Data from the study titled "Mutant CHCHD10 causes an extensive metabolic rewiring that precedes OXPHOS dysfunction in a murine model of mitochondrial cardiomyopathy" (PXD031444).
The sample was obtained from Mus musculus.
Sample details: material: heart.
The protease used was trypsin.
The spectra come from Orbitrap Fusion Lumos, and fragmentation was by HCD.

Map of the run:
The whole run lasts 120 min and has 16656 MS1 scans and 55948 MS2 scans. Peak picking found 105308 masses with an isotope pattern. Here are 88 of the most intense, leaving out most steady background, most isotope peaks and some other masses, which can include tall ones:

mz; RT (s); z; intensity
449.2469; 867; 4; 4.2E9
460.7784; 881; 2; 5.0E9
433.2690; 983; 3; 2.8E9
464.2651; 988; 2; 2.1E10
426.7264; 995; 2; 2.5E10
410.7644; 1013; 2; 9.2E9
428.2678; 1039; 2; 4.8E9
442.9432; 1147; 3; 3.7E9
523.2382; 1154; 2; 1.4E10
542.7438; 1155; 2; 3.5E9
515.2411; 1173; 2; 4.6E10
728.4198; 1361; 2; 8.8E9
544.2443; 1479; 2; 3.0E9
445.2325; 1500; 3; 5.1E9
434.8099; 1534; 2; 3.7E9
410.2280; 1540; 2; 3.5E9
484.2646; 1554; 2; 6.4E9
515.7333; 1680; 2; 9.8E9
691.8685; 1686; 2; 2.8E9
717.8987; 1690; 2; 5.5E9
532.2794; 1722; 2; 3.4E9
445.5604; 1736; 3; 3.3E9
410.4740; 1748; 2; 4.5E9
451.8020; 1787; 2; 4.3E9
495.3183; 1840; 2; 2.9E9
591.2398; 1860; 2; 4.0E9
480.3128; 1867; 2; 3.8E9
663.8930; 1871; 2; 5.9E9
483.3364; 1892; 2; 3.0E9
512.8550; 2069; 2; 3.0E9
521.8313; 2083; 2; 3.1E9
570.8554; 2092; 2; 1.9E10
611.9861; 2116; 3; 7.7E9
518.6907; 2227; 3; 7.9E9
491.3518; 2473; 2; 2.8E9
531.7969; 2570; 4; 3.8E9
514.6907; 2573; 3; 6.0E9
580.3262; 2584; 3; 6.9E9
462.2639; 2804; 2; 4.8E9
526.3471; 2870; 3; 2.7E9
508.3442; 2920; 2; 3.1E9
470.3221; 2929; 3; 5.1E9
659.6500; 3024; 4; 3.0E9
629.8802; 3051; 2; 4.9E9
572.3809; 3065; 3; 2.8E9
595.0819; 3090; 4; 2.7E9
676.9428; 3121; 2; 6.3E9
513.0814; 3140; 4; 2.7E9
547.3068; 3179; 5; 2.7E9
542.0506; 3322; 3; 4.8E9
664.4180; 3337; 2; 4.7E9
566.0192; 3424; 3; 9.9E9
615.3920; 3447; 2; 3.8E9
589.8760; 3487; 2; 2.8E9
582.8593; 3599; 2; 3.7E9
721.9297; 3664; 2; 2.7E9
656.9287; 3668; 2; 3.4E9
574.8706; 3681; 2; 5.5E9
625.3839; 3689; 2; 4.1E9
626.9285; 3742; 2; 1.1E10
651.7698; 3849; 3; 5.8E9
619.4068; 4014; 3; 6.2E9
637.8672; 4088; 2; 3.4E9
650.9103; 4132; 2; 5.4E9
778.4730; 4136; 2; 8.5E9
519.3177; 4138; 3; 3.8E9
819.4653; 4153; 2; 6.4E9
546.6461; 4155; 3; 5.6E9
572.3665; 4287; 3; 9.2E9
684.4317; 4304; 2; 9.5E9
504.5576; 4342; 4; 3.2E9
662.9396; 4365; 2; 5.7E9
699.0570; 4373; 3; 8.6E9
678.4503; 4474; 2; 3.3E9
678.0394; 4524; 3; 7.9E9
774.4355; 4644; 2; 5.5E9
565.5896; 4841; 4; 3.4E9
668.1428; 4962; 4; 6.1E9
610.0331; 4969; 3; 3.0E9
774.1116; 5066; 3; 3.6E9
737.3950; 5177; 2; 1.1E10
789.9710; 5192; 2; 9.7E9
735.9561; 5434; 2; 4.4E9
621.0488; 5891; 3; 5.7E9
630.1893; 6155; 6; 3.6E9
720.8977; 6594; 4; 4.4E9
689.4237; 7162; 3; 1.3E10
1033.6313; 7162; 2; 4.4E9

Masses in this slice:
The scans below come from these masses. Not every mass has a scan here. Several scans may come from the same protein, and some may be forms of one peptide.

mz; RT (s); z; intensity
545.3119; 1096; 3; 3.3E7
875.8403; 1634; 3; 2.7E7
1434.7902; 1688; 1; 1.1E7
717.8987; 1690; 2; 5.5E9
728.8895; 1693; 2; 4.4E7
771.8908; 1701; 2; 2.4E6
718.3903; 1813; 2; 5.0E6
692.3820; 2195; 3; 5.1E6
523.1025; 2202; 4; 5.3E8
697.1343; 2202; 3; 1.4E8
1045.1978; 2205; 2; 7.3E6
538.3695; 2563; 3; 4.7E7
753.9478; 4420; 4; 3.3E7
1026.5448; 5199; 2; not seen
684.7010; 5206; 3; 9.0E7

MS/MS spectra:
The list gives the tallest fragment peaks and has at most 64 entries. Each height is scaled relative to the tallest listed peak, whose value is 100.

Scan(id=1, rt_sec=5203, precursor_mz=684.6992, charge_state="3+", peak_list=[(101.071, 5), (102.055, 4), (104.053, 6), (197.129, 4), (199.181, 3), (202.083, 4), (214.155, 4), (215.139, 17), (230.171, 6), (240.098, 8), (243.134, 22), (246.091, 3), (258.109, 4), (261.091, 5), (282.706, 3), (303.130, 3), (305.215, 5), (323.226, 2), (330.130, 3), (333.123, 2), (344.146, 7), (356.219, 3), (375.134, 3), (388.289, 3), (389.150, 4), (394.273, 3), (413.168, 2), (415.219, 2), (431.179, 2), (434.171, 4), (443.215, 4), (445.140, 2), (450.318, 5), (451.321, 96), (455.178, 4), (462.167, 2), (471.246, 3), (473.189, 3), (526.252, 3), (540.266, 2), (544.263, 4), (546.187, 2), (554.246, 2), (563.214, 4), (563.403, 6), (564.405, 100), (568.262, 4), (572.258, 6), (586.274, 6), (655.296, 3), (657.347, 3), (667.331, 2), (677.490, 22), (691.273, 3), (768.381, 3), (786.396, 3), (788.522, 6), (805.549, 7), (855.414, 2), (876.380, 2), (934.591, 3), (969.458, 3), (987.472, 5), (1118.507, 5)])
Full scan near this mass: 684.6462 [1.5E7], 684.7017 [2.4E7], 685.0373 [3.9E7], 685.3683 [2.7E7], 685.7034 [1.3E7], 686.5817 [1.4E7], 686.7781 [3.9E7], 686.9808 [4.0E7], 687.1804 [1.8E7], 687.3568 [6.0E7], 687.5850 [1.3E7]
Sequence: LELDDVTSNMEQIIK[TMTpro]
Assignment confidence: 0.99
Other possibilities: -
Fragment matches:
m/z 564.405: y2
m/z 451.321: y1
m/z 243.134: b2
m/z 677.490: y3
m/z 215.139: a2
m/z 240.098: internal-EQ-18
m/z 344.146: internal-LDD
m/z 805.549: y4
m/z 104.053: imm. M
m/z 586.274: b5
m/z 788.522: y4-17
m/z 1118.507: b10
m/z 101.071: imm. Q
m/z 305.215: cleaved tag
m/z 987.472: b9
m/z 261.091: internal-ME
m/z 102.055: imm. E
m/z 258.109: internal-EQ
m/z 389.150: internal-MEQ
m/z 443.215: internal-LDDV
m/z 202.083: internal-SN
m/z 568.262: b5-18
m/z 434.171: internal-TSNM
m/z 282.706: y2(2+)
m/z 330.130: internal-DDV
m/z 473.189: internal-ELDD
m/z 303.130: internal-TSN
m/z 786.396: b7
m/z 246.091: internal-NM
m/z 471.246: b4
m/z 356.219: b3
m/z 969.458: b9-18
m/z 768.381: b7-18
m/z 934.591: y5
m/z 375.134: internal-NME
m/z 855.414: b8-18
m/z 333.123: internal-SNM
m/z 431.179: internal-DDVT
m/z 667.331: b6-18
m/z 462.167: internal-SNME

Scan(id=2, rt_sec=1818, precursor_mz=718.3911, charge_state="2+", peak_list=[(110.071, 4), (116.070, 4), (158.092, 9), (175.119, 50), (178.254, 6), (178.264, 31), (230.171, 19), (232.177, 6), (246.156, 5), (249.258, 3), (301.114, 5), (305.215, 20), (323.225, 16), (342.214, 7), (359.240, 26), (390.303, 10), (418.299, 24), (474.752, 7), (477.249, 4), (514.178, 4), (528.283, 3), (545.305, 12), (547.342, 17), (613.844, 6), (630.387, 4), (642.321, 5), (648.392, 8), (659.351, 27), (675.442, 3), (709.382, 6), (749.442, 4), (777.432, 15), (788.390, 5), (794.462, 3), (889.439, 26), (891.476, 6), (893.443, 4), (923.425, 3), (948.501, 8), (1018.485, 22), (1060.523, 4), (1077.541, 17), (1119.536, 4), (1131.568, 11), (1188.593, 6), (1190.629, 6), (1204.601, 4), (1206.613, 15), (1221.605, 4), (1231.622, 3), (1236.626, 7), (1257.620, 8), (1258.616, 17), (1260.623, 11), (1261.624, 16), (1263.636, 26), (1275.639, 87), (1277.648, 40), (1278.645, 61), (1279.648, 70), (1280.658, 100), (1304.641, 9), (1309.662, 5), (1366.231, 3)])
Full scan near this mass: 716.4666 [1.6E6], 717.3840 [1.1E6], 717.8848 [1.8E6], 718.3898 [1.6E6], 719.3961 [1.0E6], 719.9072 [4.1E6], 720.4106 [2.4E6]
Sequence: [TMTpro]-LQ[Deamidated]TENGELAR
Assignment confidence: 0.99
Other possibilities: -
Fragment matches:
m/z 175.119: y1
m/z 659.351: y6
m/z 889.439: y8
m/z 359.240: y3
m/z 418.299: b1
m/z 1018.485: y9
m/z 305.215: cleaved tag
m/z 1077.541: b7
m/z 547.342: b2
m/z 777.432: b4
m/z 545.305: y5
m/z 390.303: a1
m/z 158.092: y1-17
m/z 948.501: b6
m/z 648.392: b3
m/z 342.214: y3-17
m/z 1190.629: b8
m/z 891.476: b5
m/z 709.382: parent-18(2+)
m/z 788.390: y7
m/z 642.321: y6-17
m/z 301.114: internal-ENG
m/z 246.156: y2
m/z 749.442: a4
m/z 1060.523: b7-17
m/z 528.283: y5-17

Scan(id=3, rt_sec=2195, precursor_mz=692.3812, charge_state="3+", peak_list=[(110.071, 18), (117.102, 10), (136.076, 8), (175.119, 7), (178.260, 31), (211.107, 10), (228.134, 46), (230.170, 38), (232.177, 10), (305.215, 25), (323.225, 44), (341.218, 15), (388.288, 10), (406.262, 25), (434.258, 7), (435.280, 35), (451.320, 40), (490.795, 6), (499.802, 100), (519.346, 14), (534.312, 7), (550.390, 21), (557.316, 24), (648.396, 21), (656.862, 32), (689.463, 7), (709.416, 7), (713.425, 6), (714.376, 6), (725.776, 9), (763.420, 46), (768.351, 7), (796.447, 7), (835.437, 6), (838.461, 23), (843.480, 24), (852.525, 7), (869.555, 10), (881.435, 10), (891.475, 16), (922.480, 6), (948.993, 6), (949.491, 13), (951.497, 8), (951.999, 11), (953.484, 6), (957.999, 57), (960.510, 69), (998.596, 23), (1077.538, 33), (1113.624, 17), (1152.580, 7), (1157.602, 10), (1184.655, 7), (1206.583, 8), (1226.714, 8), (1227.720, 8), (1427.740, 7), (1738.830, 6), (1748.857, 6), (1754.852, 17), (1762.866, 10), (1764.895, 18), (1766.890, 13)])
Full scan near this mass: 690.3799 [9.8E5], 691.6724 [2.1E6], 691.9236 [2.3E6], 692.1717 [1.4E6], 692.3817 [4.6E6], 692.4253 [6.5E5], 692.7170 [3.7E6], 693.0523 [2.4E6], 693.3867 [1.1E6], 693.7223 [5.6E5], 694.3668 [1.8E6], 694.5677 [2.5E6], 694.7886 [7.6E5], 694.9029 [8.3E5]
Sequence: [TMTpro]-TLEDQAN[Deamidated]EYRVK[TMTpro]
Assignment confidence: 0.99
Other possibilities: -
Fragment matches:
m/z 499.802: y5(2+)
m/z 763.420: b4
m/z 451.320: y1
m/z 435.280: y4(2+)
m/z 1077.538: b7
m/z 656.862: y8(2+)
m/z 406.262: b1
m/z 305.215: cleaved tag
m/z 557.316: y6(2+)
m/z 998.596: y5
m/z 550.390: y2
m/z 1113.624: y6
m/z 891.475: b5
m/z 519.346: b2
m/z 869.555: y4
m/z 136.076: imm. Y
m/z 1206.583: b8
m/z 1184.655: y7
m/z 1427.740: y9
m/z 852.525: y4-17
m/z 689.463: y3-17
m/z 835.437: y11(2+)
m/z 490.795: y5-18(2+)
m/z 714.376: y9(2+)

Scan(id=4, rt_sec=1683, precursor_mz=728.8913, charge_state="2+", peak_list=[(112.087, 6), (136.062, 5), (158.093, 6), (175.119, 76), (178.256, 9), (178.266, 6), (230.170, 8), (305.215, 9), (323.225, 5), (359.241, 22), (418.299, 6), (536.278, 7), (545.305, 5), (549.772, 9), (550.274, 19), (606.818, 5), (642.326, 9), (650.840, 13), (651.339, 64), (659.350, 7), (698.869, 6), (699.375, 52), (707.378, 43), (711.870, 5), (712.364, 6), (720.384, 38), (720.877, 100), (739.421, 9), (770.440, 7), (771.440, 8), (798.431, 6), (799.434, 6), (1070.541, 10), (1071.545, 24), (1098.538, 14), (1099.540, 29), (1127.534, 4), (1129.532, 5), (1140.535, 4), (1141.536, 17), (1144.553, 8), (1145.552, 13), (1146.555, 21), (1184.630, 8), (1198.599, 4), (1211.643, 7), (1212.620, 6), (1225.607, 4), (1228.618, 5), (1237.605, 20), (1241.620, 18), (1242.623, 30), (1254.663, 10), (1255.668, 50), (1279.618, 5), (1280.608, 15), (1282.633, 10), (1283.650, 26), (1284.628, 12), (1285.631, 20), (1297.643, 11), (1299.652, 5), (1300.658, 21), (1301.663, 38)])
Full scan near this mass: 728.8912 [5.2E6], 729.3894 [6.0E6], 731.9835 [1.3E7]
Relative to scan 2, the neutral mass is about 21.00 Da heavier. Shared peaks include that scan's b1, y1, y3, y5 and y6. Shifted by that mass: scan 2's b4 to 798.431, b7 to 1098.538.
Sequence: [TMTpro]-LQTENGELAR + a sodium ion in place of a proton (+21.982 Da) (site open)
Assignment confidence: 0.90
Other possibilities: -
Fragment matches:
m/z 175.119: y1
m/z 359.241: y3
m/z 1098.538: b7
m/z 1070.541: a7
m/z 642.326: y6-17
m/z 305.215: cleaved tag
m/z 770.440: a4
m/z 659.350: y6
m/z 112.087: imm. R-17
m/z 418.299: b1
m/z 158.093: y1-17
m/z 798.431: b4
m/z 545.305: y5

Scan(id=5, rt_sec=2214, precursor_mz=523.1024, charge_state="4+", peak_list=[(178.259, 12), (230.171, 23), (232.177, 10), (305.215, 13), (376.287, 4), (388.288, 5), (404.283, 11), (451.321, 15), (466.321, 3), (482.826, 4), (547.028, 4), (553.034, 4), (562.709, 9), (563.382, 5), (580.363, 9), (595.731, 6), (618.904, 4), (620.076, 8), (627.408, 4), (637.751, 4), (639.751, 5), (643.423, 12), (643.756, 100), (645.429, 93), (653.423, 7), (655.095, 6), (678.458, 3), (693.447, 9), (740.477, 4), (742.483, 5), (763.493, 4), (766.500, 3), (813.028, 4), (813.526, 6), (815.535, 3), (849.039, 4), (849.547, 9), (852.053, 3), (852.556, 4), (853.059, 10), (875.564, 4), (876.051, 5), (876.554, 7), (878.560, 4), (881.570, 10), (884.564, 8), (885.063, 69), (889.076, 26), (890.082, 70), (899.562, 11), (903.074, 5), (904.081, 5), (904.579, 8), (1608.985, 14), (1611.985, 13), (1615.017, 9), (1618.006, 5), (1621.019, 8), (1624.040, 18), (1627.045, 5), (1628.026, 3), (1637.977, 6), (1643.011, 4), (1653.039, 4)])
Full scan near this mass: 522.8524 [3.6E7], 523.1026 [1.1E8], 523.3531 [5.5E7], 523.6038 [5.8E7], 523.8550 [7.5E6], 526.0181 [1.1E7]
Sequence: [TMTpro]-VK[TMTpro]QK[TMTpro]LEK[TMTpro]
Assignment confidence: 0.90
Other possibilities: -
Fragment matches:
m/z 451.321: y1
m/z 305.215: cleaved tag
m/z 404.283: b1
m/z 693.447: y3
m/z 580.363: y2
m/z 562.709: y6(3+)
m/z 563.382: y4(2+)
m/z 547.028: b6(3+)
m/z 482.826: b3(2+)
m/z 627.408: y5(2+)
m/z 376.287: a1
m/z 466.321: b4(3+)

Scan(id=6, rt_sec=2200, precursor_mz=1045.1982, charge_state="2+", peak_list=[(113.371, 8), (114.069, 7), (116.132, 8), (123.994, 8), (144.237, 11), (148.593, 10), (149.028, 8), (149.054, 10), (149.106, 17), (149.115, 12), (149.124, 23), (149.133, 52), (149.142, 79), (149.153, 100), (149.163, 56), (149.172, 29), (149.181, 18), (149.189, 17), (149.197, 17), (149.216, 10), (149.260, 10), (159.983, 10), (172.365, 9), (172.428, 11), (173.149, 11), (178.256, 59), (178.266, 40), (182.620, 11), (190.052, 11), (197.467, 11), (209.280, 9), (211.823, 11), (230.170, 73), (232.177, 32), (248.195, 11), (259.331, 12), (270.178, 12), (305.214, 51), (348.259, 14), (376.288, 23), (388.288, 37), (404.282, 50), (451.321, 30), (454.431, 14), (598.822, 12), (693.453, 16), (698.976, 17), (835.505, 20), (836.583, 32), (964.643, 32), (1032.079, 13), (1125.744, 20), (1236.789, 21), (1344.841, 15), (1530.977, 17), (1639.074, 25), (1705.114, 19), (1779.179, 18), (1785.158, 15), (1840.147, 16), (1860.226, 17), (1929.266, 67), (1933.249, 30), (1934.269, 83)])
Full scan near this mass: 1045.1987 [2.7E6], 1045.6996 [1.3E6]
The same neutral mass as scan 5, at another charge and at about the same time. Recurring here: that scan's b1, y1 and y3.
Sequence: [TMTpro]-VK[TMTpro]QK[TMTpro]LEK[TMTpro]
Assignment confidence: 0.90
Other possibilities: -
Fragment matches:
m/z 305.214: cleaved tag
m/z 404.282: b1
m/z 964.643: b3
m/z 836.583: b2
m/z 451.321: y1
m/z 1639.074: b6
m/z 376.288: a1
m/z 1236.789: y5-17
m/z 1125.744: y4
m/z 698.976: b4(2+)
m/z 693.453: y3

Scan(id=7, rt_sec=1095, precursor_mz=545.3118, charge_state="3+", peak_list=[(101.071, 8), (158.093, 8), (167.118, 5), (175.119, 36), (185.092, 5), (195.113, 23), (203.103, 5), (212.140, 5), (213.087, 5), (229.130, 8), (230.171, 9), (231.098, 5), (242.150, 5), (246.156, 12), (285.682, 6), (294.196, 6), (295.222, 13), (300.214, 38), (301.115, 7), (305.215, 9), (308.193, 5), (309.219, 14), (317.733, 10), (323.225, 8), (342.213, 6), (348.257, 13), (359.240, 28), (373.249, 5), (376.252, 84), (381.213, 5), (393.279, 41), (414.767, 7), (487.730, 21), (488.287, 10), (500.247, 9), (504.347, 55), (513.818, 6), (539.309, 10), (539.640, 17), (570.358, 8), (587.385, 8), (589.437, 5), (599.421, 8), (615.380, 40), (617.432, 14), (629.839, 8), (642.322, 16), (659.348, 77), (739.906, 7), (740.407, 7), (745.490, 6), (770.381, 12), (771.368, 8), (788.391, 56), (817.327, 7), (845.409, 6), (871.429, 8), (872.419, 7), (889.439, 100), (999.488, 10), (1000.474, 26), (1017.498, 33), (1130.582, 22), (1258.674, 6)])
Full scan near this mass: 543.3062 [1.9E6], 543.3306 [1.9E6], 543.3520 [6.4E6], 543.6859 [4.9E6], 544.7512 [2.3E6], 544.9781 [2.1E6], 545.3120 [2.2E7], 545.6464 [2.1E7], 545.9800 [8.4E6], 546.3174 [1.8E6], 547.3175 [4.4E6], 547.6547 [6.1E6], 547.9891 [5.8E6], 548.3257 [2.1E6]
Against scan 4, the neutral mass is about 177.15 Da heavier. The peaks in common include that scan's y1, y3 and y6.
Sequence: AK[TMTpro]LQTENGELAR
Assignment confidence: 0.99
Other possibilities: -
Fragment matches:
m/z 889.439: y8
m/z 659.348: y6
m/z 788.391: y7
m/z 504.347: b2
m/z 300.214: b3-18(2+)
m/z 175.119: y1
m/z 1017.498: y9
m/z 359.240: y3
m/z 1000.474: y9-17
m/z 1130.582: y10
m/z 539.640: parent-17(3+)
m/z 642.322: y6-17
m/z 309.219: b3(2+)
m/z 617.432: b3
m/z 770.381: y7-18
m/z 246.156: y2
m/z 488.287: y4
m/z 999.488: y9-18
m/z 539.309: parent-18(3+)
m/z 305.215: cleaved tag
m/z 500.247: y9-18(2+)
m/z 101.071: imm. Q
m/z 771.368: y7-17
m/z 599.421: b3-18
m/z 229.130: y2-17
m/z 629.839: b9-17(2+)
m/z 871.429: y8-18
m/z 158.093: y1-17
m/z 872.419: y8-17
m/z 414.767: b5-18(2+)
m/z 301.115: internal-ENG
m/z 745.490: b4
m/z 342.213: y3-17
m/z 242.150: internal-LQ
m/z 373.249: b4(2+)
m/z 203.103: internal-TE-28
m/z 589.437: a3
m/z 231.098: internal-TE
m/z 213.087: internal-TE-18

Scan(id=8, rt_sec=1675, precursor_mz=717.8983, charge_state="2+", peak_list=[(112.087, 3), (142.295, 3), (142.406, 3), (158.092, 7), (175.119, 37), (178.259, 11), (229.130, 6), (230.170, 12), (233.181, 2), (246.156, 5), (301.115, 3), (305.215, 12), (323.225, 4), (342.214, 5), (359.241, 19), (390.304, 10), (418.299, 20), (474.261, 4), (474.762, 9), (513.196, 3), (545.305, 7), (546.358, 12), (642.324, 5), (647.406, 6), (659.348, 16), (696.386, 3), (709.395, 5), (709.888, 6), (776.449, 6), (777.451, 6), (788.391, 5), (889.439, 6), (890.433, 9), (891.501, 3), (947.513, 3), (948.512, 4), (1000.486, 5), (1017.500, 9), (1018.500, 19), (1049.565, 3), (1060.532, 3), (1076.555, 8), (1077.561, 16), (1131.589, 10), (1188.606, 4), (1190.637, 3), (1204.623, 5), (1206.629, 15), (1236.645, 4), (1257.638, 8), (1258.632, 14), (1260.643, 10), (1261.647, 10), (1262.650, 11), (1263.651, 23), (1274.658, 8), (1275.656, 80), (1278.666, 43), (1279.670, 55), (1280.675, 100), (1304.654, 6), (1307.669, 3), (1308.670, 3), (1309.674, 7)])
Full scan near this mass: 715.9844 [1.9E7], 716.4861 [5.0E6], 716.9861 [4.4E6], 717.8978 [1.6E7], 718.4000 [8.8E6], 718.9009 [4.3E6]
Compared with scan 2, this peptide measures about 0.99 Da lighter. Shared peaks include scan 2's b1, y1, y2, y3, y5, y6, y7 and y8. Shifted by that mass: that scan's b2 to 546.358, b3 to 647.406, b4 to 776.449, b6 to 947.513, b7 to 1076.555.
Sequence: [TMTpro]-LQTENGELAR
Assignment confidence: 0.99
Other possibilities: -
Fragment matches:
m/z 175.119: y1
m/z 418.299: b1
m/z 359.241: y3
m/z 659.348: y6
m/z 546.358: b2
m/z 305.215: cleaved tag
m/z 390.304: a1
m/z 1017.500: y9
m/z 1076.555: b7
m/z 158.092: y1-17
m/z 545.305: y5
m/z 647.406: b3
m/z 776.449: b4
m/z 889.439: y8
m/z 229.130: y2-17
m/z 642.324: y6-17
m/z 342.214: y3-17
m/z 246.156: y2
m/z 788.391: y7
m/z 301.115: internal-ENG
m/z 112.087: imm. R-17
m/z 947.513: b6

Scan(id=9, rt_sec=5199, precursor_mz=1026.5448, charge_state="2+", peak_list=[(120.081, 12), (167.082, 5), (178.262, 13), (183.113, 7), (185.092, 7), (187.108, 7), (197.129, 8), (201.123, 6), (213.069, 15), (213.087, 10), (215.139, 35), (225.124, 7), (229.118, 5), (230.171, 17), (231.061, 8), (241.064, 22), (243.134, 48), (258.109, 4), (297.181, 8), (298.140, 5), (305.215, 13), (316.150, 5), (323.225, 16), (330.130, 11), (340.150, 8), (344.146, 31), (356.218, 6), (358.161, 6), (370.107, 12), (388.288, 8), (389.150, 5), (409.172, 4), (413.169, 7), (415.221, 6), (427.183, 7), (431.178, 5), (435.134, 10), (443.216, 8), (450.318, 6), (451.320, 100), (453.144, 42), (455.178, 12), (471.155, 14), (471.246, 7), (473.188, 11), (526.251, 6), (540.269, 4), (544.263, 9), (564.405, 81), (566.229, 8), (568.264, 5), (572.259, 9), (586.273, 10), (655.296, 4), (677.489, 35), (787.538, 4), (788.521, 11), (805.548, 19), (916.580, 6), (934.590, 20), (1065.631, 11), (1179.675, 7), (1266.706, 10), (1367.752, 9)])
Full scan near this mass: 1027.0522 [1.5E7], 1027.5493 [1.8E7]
Same neutral mass as scan 1, in a different charge state and at about the same time. Recurring here: scan 1's b3, b4, b5, y1, y2, y3, y4 and y5.
Sequence: LELDDVTSNMEQIIK[TMTpro]
Assignment confidence: 0.99
Other possibilities: -
Fragment matches:
m/z 451.320: y1
m/z 564.405: y2
m/z 243.134: b2
m/z 677.489: y3
m/z 215.139: a2
m/z 344.146: internal-LDD
m/z 934.590: y5
m/z 805.548: y4
m/z 305.215: cleaved tag
m/z 788.521: y4-17
m/z 1065.631: y6
m/z 473.188: internal-ELDD
m/z 330.130: internal-DDV
m/z 586.273: b5
m/z 1266.706: y8
m/z 1367.752: y9
m/z 340.150: internal-ELD-18
m/z 231.061: internal-DD
m/z 443.216: internal-LDDV
m/z 1179.675: y7
m/z 225.124: b2-18
m/z 471.246: b4
m/z 183.113: internal-VT-18
m/z 356.218: b3
m/z 358.161: internal-ELD
m/z 201.123: internal-VT
m/z 916.580: y5-18
m/z 568.264: b5-18
m/z 298.140: internal-DVT-18
m/z 389.150: internal-MEQ
m/z 229.118: internal-LD
m/z 316.150: internal-DVT
m/z 431.178: internal-DDVT
m/z 787.538: y4-18
m/z 258.109: internal-EQ

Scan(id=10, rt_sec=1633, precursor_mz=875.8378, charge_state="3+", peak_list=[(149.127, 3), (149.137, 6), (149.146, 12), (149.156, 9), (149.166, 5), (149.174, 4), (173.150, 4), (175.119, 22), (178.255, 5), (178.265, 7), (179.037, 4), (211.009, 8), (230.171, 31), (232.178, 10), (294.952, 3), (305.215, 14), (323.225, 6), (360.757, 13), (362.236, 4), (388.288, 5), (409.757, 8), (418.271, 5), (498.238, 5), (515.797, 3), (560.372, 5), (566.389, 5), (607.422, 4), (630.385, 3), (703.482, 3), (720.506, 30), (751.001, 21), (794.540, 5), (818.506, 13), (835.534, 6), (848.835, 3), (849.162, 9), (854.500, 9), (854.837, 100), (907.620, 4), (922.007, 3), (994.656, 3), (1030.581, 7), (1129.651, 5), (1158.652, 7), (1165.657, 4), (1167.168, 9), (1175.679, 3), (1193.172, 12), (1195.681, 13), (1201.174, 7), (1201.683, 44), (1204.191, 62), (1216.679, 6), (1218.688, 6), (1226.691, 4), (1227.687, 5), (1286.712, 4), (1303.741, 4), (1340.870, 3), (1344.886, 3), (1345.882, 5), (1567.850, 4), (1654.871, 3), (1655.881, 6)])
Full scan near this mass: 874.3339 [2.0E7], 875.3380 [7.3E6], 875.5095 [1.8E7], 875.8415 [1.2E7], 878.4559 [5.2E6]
Sequence: [TMTpro]-GK[TMTpro]LSYTQQM[Oxidation]EDLK[TMTpro]R
Assignment confidence: 0.99
Other possibilities: -
Fragment matches:
m/z 720.506: y3
m/z 175.119: y1
m/z 305.215: cleaved tag
m/z 360.757: y3(2+)
m/z 818.506: y4-17
m/z 854.500: parent-64(3+)
m/z 409.757: y4-17(2+)
m/z 835.534: y4
m/z 1655.881: y11-64 isotope
m/z 794.540: b2
m/z 418.271: y4(2+)
m/z 362.236: b1
m/z 907.620: b3
m/z 607.422: y2
m/z 1567.850: y10-64
m/z 994.656: b4
m/z 1654.871: y11-64
m/z 703.482: y3-17
m/z 1175.679: y7-64

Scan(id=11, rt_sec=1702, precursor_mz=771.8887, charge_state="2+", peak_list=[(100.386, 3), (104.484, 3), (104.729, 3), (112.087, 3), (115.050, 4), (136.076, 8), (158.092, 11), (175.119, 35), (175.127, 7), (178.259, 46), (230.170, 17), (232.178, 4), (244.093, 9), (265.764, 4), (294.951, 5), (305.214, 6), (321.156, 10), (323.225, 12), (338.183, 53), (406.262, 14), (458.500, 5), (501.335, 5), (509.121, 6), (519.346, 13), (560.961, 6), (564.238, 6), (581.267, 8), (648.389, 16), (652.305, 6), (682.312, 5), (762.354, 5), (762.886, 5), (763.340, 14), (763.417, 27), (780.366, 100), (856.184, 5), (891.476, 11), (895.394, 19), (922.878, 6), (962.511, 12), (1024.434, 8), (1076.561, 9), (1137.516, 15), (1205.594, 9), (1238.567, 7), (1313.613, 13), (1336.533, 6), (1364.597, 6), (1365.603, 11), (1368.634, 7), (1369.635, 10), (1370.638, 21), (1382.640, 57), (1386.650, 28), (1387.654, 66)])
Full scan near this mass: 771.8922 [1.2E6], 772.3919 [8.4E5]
Against scan 3, this peptide measures about 532.36 Da lighter. Shared peaks include that scan's b1, b2, b4 and b5. Shifted by that mass: that scan's y6 to 581.267 (y4 here), y7 to 652.305 (y5 here), y9 to 895.394 (y7 here).
Sequence: [TMTpro]-TLEDQANEYR
Assignment confidence: 0.99
Other possibilities: -
Fragment matches:
m/z 780.366: y6
m/z 338.183: y2
m/z 175.119: y1
m/z 763.417: b4
m/z 895.394: y7
m/z 648.389: b3
m/z 1137.516: y9
m/z 763.340: y6-17
m/z 406.262: b1
m/z 519.346: b2
m/z 962.511: b6
m/z 891.476: b5
m/z 158.092: y1-17
m/z 321.156: y2-17
m/z 1205.594: b8
m/z 244.093: internal-DQ
m/z 1076.561: b7
m/z 136.076: imm. Y
m/z 1024.434: y8
m/z 581.267: y4
m/z 305.214: cleaved tag
m/z 564.238: y4-17
m/z 652.305: y5
m/z 762.354: y6-18
m/z 501.335: b2-18
m/z 762.886: parent-18(2+)
m/z 112.087: imm. R-17

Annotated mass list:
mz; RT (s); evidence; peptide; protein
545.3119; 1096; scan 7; AK[TMTpro]LQTENGELAR; Myh6
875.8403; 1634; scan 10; [TMTpro]-GK[TMTpro]LSYTQQM[Oxidation]EDLK[TMTpro]R; Myh6
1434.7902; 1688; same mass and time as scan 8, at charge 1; [TMTpro]-LQTENGELAR; Myh6
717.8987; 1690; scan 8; [TMTpro]-LQTENGELAR; Myh6
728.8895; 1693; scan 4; [TMTpro]-LQTENGELAR, carrying a sodium ion in place of a proton (+21.982 Da) at an undetermined site; Myh6
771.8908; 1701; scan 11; [TMTpro]-TLEDQANEYR; Myh6
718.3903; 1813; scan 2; [TMTpro]-LQ[Deamidated]TENGELAR; Myh6
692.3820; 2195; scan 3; [TMTpro]-TLEDQAN[Deamidated]EYRVK[TMTpro]; Myh6
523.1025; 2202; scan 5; [TMTpro]-VK[TMTpro]QK[TMTpro]LEK[TMTpro]; Myh6 (or a close relative)
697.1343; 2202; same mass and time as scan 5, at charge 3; [TMTpro]-VK[TMTpro]QK[TMTpro]LEK[TMTpro]; Myh6 (or a close relative)
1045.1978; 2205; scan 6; [TMTpro]-VK[TMTpro]QK[TMTpro]LEK[TMTpro]; Myh6 (or a close relative)
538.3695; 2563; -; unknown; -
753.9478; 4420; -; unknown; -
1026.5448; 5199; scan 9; LELDDVTSNMEQIIK[TMTpro]; Myh6 (or a close relative)
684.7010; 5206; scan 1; LELDDVTSNMEQIIK[TMTpro]; Myh6 (or a close relative)

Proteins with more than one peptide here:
- Scans 1, 2, 3, 4, 5, 6, 7, 8, 9, 10 and 11: 7 peptides of Myosin-6 (Myh6, Q02566). These scans cover residues 1215-1221, 1228-1242, 1253-1264, 1280-1291 and 1306-1319 of its 1938 residues. 2 of the peptides could also come from a close relative.